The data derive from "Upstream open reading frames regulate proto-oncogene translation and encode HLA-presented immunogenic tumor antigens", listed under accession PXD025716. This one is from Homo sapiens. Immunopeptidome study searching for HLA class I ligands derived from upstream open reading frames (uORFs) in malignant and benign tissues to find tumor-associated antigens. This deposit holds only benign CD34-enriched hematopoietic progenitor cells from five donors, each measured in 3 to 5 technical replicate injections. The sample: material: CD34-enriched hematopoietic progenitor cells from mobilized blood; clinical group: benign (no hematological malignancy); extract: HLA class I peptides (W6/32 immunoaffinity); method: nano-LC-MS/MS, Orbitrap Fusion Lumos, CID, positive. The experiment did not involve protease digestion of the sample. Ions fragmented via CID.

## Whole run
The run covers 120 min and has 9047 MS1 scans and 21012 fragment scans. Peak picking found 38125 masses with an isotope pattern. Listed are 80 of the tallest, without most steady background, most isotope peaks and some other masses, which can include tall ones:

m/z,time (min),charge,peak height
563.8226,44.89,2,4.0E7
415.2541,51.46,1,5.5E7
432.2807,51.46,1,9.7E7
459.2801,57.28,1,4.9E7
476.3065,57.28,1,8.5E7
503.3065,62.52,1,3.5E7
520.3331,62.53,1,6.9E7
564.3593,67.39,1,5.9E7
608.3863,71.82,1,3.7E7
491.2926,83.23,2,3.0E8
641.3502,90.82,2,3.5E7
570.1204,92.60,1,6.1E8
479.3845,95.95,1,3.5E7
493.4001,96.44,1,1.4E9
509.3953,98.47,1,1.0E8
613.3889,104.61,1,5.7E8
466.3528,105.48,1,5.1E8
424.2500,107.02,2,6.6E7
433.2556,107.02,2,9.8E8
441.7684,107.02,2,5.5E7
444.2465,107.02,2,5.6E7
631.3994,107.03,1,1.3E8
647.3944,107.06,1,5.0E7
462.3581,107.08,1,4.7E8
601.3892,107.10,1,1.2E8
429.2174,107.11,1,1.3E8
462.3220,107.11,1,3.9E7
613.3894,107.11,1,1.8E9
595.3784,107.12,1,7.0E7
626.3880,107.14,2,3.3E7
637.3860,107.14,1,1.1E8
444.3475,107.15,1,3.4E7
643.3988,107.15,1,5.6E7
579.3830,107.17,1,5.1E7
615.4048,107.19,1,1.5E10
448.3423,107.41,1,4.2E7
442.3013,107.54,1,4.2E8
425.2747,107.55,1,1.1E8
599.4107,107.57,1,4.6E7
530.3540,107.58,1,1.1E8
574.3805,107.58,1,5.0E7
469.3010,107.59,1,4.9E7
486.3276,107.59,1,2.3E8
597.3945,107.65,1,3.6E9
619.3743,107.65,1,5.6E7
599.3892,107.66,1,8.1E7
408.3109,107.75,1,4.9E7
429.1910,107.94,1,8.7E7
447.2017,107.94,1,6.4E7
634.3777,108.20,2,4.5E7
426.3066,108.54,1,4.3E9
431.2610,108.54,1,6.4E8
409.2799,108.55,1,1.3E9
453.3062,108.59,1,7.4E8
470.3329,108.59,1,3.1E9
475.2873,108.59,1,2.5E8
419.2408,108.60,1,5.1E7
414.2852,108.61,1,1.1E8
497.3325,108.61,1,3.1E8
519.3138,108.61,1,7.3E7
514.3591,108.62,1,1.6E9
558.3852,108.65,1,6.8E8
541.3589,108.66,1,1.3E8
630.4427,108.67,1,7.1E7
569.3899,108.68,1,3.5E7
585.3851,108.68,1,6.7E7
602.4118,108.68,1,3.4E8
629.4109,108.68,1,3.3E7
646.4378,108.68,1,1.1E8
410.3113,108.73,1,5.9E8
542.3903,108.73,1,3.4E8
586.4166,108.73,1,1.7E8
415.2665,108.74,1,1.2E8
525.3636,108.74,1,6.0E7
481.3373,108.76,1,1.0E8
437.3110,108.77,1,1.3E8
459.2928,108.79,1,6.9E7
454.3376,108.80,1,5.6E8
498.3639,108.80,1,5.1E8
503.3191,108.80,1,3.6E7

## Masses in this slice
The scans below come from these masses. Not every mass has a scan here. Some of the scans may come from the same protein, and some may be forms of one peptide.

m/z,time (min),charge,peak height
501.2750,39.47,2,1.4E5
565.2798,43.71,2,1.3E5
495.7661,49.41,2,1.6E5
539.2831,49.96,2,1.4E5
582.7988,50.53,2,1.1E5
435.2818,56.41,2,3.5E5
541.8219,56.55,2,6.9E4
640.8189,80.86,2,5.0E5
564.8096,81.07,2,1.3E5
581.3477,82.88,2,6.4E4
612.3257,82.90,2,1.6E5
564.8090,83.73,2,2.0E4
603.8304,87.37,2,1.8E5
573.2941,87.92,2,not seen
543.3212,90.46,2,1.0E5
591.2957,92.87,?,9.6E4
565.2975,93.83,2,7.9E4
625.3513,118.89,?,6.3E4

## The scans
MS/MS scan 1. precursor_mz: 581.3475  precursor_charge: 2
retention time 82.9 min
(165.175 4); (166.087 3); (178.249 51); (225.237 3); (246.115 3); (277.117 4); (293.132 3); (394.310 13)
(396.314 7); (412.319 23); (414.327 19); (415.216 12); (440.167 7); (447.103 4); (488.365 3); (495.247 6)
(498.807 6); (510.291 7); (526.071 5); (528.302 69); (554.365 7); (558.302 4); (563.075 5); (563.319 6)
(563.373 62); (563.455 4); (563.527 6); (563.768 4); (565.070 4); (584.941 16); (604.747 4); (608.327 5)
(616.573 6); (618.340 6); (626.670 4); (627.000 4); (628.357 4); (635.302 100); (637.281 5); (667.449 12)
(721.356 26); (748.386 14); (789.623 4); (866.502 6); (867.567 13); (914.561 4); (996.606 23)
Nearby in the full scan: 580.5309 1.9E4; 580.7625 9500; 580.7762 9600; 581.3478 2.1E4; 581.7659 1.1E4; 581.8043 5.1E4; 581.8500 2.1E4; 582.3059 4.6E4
Possible identities: {"KVLNVISLEF": "90%"}
Protein: Histone lysine demethylase PHF8 (PHF8, Q9UPP1) (or a close relative)
Fragment ions: 166.087 -> y1, 277.117 -> y2-H2O, 495.247 -> y4, 498.807 -> b9²⁺, 554.365 -> b5, 608.327 -> y5, 667.449 -> b6, 867.567 -> b8, 996.606 -> b9

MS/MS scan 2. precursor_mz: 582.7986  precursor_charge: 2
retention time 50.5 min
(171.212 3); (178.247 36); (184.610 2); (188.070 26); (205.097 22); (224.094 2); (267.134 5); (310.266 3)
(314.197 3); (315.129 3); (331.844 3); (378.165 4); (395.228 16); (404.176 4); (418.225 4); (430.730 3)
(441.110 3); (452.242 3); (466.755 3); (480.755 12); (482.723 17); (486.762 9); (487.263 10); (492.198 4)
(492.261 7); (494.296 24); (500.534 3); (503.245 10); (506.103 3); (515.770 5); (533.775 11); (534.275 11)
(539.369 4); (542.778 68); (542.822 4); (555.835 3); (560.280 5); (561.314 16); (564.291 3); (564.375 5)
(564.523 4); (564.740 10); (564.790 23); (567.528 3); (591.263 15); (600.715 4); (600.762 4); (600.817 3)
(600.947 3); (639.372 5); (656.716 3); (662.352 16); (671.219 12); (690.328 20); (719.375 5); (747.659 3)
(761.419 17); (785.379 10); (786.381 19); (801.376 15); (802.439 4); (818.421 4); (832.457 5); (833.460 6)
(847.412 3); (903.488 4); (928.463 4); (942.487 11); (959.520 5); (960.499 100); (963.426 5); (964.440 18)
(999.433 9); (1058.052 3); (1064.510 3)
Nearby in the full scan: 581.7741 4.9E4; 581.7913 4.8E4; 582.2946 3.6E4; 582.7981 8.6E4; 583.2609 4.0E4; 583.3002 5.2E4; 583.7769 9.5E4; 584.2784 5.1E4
Possible identities: {"SSSAAVKDTLW": "99%"}
Protein: Erbin (ERBIN, Q96RT1)
Fragment ions: 205.097 -> y1, 315.129 -> b4-H2O, 404.176 -> b5, 480.755 -> b10²⁺, 486.762 -> y9-H2O²⁺, 487.263 -> y9-H2O²⁺+i, 503.245 -> b6, 662.352 -> y5, 761.419 -> y6, 832.457 -> y7, 847.412 -> b9, 903.488 -> y8, 942.487 -> b10-H2O, 960.499 -> b10

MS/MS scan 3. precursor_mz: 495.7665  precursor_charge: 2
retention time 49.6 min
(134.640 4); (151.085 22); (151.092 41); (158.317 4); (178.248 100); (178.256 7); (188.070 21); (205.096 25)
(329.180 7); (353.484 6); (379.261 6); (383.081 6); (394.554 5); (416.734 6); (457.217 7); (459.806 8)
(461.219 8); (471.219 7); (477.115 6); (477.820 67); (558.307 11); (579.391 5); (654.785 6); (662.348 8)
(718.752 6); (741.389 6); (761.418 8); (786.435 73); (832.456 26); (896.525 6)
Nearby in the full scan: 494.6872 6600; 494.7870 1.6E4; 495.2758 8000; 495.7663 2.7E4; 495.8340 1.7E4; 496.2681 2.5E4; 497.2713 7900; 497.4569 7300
Compared with scan 2, this peptide measures about 174.06 Da lighter. The peaks in common include scan 2's y1, y5, y6 and y7. Shifted by that mass: that scan's b6 to 329.180 (b4 here), b10 to 786.435 (b8 here).
Possible identities: {"SAAVKDTLW": "99%"}
Protein: Erbin (ERBIN, Q96RT1)
Fragment ions: 205.096 -> y1, 329.180 -> b4, 416.734 -> y7²⁺, 662.348 -> y5, 761.418 -> y6, 786.435 -> b8, 832.456 -> y7

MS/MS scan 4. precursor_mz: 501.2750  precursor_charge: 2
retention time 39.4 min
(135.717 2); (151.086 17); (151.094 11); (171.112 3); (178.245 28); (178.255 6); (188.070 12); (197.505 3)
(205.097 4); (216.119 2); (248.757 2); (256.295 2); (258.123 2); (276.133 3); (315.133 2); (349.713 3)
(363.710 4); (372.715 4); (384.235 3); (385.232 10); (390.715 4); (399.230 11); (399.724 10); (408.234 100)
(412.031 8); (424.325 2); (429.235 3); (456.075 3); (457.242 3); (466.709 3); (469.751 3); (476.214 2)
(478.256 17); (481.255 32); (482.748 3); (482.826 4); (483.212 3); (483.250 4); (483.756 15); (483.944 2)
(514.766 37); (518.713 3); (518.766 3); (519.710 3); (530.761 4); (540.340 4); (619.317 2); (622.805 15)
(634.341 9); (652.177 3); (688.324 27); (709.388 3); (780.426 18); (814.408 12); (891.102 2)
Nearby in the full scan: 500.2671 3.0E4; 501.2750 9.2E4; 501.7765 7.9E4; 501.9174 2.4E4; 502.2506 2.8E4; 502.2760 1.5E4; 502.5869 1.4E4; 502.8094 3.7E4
Possible identities: {"AVGRRWAW": "90%"}
Protein: Sigma non-opioid intracellular receptor 1 (SIGMAR1, Q99720)
Fragment ions: 171.112 -> b2, 205.097 -> y1, 258.123 -> y2-H2O, 276.133 -> y2, 363.710 -> b6²⁺, 384.235 -> b4, 390.715 -> b7-NH3²⁺, 399.230 -> b7²⁺, 457.242 -> y7-NH3²⁺, 540.340 -> b5, 709.388 -> b6-NH3, 780.426 -> b7-NH3, 814.408 -> y6-NH3

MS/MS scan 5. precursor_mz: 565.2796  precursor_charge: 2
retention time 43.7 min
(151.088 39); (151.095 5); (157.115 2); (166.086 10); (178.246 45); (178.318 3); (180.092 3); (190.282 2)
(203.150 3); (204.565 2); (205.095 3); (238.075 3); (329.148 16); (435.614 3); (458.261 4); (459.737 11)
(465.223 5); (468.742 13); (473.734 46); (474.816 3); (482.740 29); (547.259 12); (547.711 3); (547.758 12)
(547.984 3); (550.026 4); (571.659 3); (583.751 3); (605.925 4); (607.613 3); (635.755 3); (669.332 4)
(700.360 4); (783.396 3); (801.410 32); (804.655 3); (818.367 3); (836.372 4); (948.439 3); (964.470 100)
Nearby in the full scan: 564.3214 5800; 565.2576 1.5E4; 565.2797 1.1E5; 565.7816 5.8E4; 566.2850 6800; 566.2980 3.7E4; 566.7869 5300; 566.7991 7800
Possible identities: {"KSLENQTYF": "80%"}
Protein: A-kinase anchor protein 9 (AKAP9, Q99996), if the peptide is right
Fragment ions: 166.086 -> y1, 329.148 -> y2, 458.261 -> b4, 473.734 -> b8-H2O²⁺, 482.740 -> b8²⁺, 700.360 -> b6, 783.396 -> b7-H2O, 801.410 -> b7, 964.470 -> b8

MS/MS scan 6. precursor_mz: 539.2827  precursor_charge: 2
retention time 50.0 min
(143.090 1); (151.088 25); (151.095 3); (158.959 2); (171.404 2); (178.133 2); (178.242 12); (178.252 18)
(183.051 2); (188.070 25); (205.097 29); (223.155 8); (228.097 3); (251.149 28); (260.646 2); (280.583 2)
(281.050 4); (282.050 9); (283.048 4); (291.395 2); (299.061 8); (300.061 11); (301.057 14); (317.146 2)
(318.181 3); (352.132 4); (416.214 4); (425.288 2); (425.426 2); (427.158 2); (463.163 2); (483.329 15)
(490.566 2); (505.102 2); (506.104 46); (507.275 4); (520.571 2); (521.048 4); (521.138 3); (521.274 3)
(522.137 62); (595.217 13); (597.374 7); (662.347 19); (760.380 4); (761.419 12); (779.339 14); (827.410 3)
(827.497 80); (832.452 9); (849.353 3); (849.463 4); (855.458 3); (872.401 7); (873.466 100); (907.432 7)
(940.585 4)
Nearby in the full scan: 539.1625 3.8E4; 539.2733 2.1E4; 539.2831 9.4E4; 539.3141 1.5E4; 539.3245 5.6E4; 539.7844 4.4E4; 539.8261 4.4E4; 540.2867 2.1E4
Relative to scan 2, the neutral mass is about 87.03 Da lighter. Shared peaks include that scan's y1, y5, y6 and y7. Shifted by that mass: scan 2's b5 to 317.146 (b4 here), b6 to 416.214 (b5 here), b9 to 760.380 (b8 here), b10 to 873.466 (b9 here).
Possible identities: {"SSAAVKDTLW": "99%"}
Protein: Erbin (ERBIN, Q96RT1)
Fragment ions: 205.097 -> y1, 228.097 -> b3-H2O, 317.146 -> b4, 318.181 -> y2, 416.214 -> b5, 662.347 -> y5, 760.380 -> b8, 761.419 -> y6, 832.452 -> y7, 855.458 -> b9-H2O, 873.466 -> b9
Another precursor seems to contribute: AVKALNEM(ox)W/2 at m/z 539.27, with 352.132 -> y2, 483.329 -> b5, 595.217 -> y4, 597.374 -> b6, 779.339 -> y6, 907.432 -> y7

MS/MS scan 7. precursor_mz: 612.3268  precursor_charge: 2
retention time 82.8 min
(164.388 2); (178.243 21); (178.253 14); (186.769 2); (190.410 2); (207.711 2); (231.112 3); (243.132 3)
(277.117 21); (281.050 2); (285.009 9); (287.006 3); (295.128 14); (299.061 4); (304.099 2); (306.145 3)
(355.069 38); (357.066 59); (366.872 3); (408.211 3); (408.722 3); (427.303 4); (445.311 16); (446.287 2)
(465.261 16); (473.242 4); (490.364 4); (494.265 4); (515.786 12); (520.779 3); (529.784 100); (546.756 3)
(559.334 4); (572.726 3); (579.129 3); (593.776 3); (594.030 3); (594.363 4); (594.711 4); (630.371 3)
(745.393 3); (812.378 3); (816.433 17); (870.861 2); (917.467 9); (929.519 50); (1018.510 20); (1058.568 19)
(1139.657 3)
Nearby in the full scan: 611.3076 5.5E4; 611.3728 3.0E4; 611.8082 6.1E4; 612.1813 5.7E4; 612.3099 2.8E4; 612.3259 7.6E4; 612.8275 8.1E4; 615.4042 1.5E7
Possible identities: {"RLAAFADALEF": "99%"}
Protein: Polynucleotide 5'-hydroxyl-kinase NOL9 (NOL9, Q5SY16)
Fragment ions: 243.132 -> int LE, 277.117 -> y2-H2O, 295.128 -> y2, 408.211 -> y3, 408.722 -> b8²⁺, 465.261 -> b9²⁺, 520.779 -> b10-H2O²⁺, 529.784 -> b10²⁺, 559.334 -> b5, 630.371 -> b6, 745.393 -> b7, 812.378 -> y7, 816.433 -> b8, 929.519 -> b9, 1058.568 -> b10

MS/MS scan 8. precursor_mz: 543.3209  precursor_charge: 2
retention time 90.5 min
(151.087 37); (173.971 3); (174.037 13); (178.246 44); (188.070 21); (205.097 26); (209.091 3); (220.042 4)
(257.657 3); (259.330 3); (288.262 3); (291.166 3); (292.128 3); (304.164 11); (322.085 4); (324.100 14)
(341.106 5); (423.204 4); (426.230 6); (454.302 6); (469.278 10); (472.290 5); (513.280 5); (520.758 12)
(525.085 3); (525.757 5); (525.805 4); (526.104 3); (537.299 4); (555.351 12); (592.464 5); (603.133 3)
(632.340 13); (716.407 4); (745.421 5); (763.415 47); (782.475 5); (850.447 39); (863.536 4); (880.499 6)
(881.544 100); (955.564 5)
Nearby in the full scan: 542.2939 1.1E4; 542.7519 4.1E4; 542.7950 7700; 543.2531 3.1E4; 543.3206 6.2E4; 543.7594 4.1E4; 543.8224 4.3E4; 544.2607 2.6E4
Possible identities: {"VAAVLTQVVW": "99%"}
Protein: Sigma non-opioid intracellular receptor 1 (SIGMAR1, Q99720)
Fragment ions: 205.097 -> y1, 304.164 -> y2, 454.302 -> b5, 513.280 -> y4-H2O, 555.351 -> b6, 632.340 -> y5, 745.421 -> y6, 782.475 -> b8, 863.536 -> b9-H2O, 881.544 -> b9

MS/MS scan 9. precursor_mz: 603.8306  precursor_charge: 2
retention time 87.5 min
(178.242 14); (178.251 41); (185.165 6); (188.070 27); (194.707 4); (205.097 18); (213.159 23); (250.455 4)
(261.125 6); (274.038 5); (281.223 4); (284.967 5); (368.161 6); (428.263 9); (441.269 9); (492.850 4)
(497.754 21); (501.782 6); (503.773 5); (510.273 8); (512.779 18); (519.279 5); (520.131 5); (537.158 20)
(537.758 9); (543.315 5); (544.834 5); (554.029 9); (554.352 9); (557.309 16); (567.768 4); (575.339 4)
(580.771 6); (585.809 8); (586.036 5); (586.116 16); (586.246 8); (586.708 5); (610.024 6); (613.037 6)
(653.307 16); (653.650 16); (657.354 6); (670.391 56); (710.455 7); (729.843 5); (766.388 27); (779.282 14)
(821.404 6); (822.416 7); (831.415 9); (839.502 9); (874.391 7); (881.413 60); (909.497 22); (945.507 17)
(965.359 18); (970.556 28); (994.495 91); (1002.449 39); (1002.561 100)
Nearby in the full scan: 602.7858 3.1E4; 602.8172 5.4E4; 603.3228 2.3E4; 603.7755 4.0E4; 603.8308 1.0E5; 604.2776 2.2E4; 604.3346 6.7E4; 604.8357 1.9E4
Possible identities: {"VLIDIREYW": "99%"}
Protein: Activated RNA polymerase II transcriptional coactivator p15 (SUB1, P53999)
Fragment ions: 185.165 -> a2, 205.097 -> y1, 213.159 -> b2, 368.161 -> y2, 441.269 -> b4, 497.754 -> y7²⁺, 501.782 -> b8²⁺, 554.352 -> b5, 653.307 -> y4, 710.455 -> b6, 766.388 -> y5, 839.502 -> b7, 881.413 -> y6, 994.495 -> y7, 1002.561 -> b8

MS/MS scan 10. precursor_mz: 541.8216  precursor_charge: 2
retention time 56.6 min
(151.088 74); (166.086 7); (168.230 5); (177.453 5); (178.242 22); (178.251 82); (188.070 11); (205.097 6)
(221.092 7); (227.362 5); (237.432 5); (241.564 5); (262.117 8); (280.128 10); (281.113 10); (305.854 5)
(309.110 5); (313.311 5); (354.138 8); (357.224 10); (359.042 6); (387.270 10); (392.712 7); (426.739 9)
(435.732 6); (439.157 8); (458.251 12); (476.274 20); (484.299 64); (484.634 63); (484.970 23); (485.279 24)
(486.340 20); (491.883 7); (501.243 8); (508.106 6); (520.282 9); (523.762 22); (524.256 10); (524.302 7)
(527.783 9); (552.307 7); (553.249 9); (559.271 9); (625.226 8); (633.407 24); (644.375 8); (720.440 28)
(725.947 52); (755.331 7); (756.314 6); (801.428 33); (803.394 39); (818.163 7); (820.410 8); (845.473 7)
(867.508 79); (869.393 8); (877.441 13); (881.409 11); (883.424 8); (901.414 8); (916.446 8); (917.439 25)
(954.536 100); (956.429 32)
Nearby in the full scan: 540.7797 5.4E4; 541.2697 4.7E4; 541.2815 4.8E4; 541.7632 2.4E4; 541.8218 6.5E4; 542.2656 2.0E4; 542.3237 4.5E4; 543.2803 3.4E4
Possible identities: {"KSFSFVRVI": "99%"}
Protein: Dolichyl pyrophosphate Glc1Man9GlcNAc2 alpha-1,3-glucosyltransferase (ALG8, Q9BVK2)
Fragment ions: 387.270 -> y3, 426.739 -> b7²⁺, 476.274 -> b8²⁺, 486.340 -> y4, 633.407 -> y5, 720.440 -> y6, 867.508 -> y7, 954.536 -> y8

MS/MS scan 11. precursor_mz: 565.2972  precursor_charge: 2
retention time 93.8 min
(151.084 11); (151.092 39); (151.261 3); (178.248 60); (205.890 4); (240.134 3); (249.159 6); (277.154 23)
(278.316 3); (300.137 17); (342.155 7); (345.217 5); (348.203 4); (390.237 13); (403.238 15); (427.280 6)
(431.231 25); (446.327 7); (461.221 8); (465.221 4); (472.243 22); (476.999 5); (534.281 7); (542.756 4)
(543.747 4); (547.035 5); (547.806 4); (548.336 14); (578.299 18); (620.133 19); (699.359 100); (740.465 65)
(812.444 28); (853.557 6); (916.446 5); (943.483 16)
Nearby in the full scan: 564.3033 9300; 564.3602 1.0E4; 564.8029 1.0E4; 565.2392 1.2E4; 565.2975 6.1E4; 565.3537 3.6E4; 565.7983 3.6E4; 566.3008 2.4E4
Possible identities: {"VSMIFPLHW": "99%"}
Protein: DENN domain-containing protein 4B (DENND4B, O75064)
Fragment ions: 300.137 -> b3-H2O, 342.155 -> y2, 348.203 -> int PLH, 403.238 -> a4, 431.231 -> b4, 472.243 -> y7²⁺, 534.281 -> y4-H2O, 578.299 -> b5, 699.359 -> y5, 812.444 -> y6, 943.483 -> y7

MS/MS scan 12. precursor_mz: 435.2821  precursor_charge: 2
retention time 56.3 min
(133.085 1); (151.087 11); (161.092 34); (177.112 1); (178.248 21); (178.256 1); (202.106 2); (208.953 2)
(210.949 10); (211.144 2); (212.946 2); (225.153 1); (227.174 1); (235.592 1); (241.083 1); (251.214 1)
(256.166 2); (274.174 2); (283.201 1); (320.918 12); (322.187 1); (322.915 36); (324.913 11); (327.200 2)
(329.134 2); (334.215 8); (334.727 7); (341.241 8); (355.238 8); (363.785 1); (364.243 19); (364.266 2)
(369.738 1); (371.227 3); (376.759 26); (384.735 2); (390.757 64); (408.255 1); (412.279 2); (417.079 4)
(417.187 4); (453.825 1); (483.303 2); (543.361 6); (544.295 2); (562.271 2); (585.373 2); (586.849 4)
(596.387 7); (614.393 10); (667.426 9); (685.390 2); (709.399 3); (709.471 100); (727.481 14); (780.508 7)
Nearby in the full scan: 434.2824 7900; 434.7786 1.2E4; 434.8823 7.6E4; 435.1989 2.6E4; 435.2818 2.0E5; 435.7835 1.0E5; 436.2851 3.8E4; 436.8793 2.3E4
Possible identities: {"AALARLLAA": "99%"}
Protein: Signal peptide peptidase-like 2B (SPPL2B, Q8TCT7)
Fragment ions: 161.092 -> y2, 227.174 -> int LL, 256.166 -> b3, 274.174 -> y3, 327.200 -> b4, 355.238 -> b7²⁺, 364.243 -> y7²⁺, 390.757 -> b8²⁺, 483.303 -> b5, 543.361 -> y5, 596.387 -> b6, 614.393 -> y6, 709.471 -> b7, 727.481 -> y7, 780.508 -> b8

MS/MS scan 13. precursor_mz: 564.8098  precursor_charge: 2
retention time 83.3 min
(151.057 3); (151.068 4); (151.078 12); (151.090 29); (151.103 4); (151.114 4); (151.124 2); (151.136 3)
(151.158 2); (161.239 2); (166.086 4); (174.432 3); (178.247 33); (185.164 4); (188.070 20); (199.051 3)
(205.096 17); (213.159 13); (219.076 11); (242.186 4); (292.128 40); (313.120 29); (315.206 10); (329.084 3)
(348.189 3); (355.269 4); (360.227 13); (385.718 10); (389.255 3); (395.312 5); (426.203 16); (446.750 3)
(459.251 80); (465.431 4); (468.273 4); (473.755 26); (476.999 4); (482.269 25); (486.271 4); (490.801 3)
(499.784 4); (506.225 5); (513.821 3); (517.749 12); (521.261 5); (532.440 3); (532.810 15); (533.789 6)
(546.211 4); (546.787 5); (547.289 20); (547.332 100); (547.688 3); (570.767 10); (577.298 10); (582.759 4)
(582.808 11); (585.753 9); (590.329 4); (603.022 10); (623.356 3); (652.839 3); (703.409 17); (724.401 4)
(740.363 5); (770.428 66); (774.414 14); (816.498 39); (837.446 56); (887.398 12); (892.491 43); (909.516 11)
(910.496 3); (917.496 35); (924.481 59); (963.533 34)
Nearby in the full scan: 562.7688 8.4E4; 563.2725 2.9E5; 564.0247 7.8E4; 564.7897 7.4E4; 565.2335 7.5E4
Possible identities: {"KIFNSILM(ox)F": "99%"}
Protein: Lethal(3)malignant brain tumor-like protein 3 (L3MBTL3, Q96JM7)
Fragment ions: 166.086 -> y1, 242.186 -> b2, 313.120 -> y2, 389.255 -> b3, 426.203 -> y3, 473.755 -> b8-NH3²⁺, 482.269 -> b8²⁺, 486.271 -> b4-NH3, 532.810 -> precursor-CH4SO²⁺, 590.329 -> b5, 703.409 -> b6, 740.363 -> y6, 816.498 -> b7, 963.533 -> b8

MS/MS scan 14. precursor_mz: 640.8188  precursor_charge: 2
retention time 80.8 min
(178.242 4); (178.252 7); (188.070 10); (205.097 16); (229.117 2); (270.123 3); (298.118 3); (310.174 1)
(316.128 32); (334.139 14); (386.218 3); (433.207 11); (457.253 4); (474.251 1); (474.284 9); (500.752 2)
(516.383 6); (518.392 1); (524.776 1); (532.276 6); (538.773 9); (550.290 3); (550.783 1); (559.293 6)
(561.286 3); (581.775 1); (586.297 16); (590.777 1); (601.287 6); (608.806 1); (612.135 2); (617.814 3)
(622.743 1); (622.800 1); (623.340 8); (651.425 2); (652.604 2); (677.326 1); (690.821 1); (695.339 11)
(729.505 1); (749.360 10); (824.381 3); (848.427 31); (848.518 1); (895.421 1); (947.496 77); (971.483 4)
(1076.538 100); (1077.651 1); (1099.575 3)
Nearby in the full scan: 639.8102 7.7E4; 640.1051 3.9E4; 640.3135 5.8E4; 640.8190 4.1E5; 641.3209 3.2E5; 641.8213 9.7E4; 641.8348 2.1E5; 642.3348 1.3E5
Possible identities: {"KAWAEYVVEW": "99%"}
Protein: Small integral membrane protein 15 (SMIM15, Q7Z3B0)
Fragment ions: 205.097 -> y1, 229.117 -> int VE, 316.128 -> y2-H2O, 334.139 -> y2, 386.218 -> b3, 433.207 -> y3, 457.253 -> b4, 474.251 -> b8²⁺, 532.276 -> y4, 538.773 -> b9²⁺, 586.297 -> b5, 677.326 -> y5-H2O, 695.339 -> y5, 749.360 -> b6, 824.381 -> y6, 848.427 -> b7, 895.421 -> y7, 947.496 -> b8, 1076.538 -> b9

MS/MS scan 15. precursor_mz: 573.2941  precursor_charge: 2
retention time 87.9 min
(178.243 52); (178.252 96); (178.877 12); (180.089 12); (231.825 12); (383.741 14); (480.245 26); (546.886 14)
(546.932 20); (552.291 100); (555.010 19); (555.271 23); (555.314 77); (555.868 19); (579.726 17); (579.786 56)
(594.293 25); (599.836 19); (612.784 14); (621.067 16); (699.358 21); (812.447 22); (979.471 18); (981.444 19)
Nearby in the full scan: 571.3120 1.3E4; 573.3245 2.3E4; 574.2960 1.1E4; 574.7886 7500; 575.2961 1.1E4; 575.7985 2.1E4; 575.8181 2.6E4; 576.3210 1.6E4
Relative to scan 11, this peptide measures about 15.99 Da heavier. Recurring here: that scan's y5 and y6. Shifted by that mass, divided by the ion's charge: that scan's b5 to 594.293, y7²⁺ to 480.245.
Possible identities: {"VSM(ox)IFPLHW": "99%"}
Protein: DENN domain-containing protein 4B (DENND4B, O75064)
Fragment ions: 480.245 -> y7²⁺, 552.291 -> y4, 594.293 -> b5, 699.358 -> y5, 812.447 -> y6

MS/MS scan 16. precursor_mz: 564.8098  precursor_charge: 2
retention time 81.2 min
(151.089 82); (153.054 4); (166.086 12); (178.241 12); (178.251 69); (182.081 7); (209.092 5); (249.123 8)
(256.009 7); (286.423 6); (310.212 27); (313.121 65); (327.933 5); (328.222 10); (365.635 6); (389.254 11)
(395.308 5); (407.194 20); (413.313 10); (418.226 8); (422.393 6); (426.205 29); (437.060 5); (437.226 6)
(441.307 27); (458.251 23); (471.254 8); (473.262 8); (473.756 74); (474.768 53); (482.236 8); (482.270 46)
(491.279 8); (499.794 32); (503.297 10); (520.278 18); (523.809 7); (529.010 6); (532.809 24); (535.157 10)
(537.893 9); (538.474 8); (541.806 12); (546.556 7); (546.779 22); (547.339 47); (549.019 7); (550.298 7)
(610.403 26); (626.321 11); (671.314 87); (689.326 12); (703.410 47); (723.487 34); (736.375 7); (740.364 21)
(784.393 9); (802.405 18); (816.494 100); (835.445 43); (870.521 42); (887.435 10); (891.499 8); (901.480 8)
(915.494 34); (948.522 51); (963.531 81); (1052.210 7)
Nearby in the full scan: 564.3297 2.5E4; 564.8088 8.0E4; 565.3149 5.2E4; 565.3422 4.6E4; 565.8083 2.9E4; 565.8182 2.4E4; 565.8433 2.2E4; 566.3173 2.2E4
Same precursor as scan 13, but 2 min earlier. Shared peaks include that scan's b6, b7, b8, b8²⁺, y1, y2, y3 and y6.
Possible identities: {"KIFNSILM(ox)F": "99%"}
Protein: Lethal(3)malignant brain tumor-like protein 3 (L3MBTL3, Q96JM7)
Fragment ions: 166.086 -> y1, 249.123 -> y2-CH4SO, 313.121 -> y2, 389.254 -> b3, 426.205 -> y3, 473.262 -> b8-H2O²⁺, 473.756 -> b8-NH3²⁺, 482.270 -> b8²⁺, 503.297 -> b4, 532.809 -> precursor-CH4SO²⁺, 626.321 -> y5, 703.410 -> b6, 740.364 -> y6, 816.494 -> b7, 887.435 -> y7, 963.531 -> b8

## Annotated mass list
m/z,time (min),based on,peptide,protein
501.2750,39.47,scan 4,AVGRRWAW,SIGMAR1
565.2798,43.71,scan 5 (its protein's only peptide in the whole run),KSLENQTYF (uncertain),"AKAP9, if the peptide is right (rests on one peptide)"
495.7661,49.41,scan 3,SAAVKDTLW,ERBIN
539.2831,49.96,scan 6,SSAAVKDTLW,ERBIN
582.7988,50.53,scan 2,SSSAAVKDTLW,ERBIN
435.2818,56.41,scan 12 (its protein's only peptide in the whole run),AALARLLAA,SPPL2B (rests on one peptide)
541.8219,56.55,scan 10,KSFSFVRVI,ALG8
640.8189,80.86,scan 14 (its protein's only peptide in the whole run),KAWAEYVVEW,SMIM15 (rests on one peptide)
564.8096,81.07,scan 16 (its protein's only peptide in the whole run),KIFNSILM(ox)F,L3MBTL3 (rests on one peptide)
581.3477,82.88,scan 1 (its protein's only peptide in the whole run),KVLNVISLEF,PHF8 (or a close relative) (rests on one peptide)
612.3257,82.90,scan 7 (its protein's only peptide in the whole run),RLAAFADALEF,NOL9 (rests on one peptide)
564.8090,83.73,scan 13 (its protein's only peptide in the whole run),KIFNSILM(ox)F,L3MBTL3 (rests on one peptide)
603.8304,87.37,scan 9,VLIDIREYW,SUB1
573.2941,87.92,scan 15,VSM(ox)IFPLHW,DENND4B
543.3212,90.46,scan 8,VAAVLTQVVW,SIGMAR1
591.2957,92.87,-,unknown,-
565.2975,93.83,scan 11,VSMIFPLHW,DENND4B
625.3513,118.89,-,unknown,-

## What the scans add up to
- Scans 2, 3 and 6: 3 peptides of Erbin (ERBIN, Q96RT1). These scans cover residues 982-992 of its 1412 residues.
- Scans 4 and 8: 2 peptides of Sigma non-opioid intracellular receptor 1 (SIGMAR1, Q99720). These scans cover residues 4-11 and 18-27 of its 223 residues.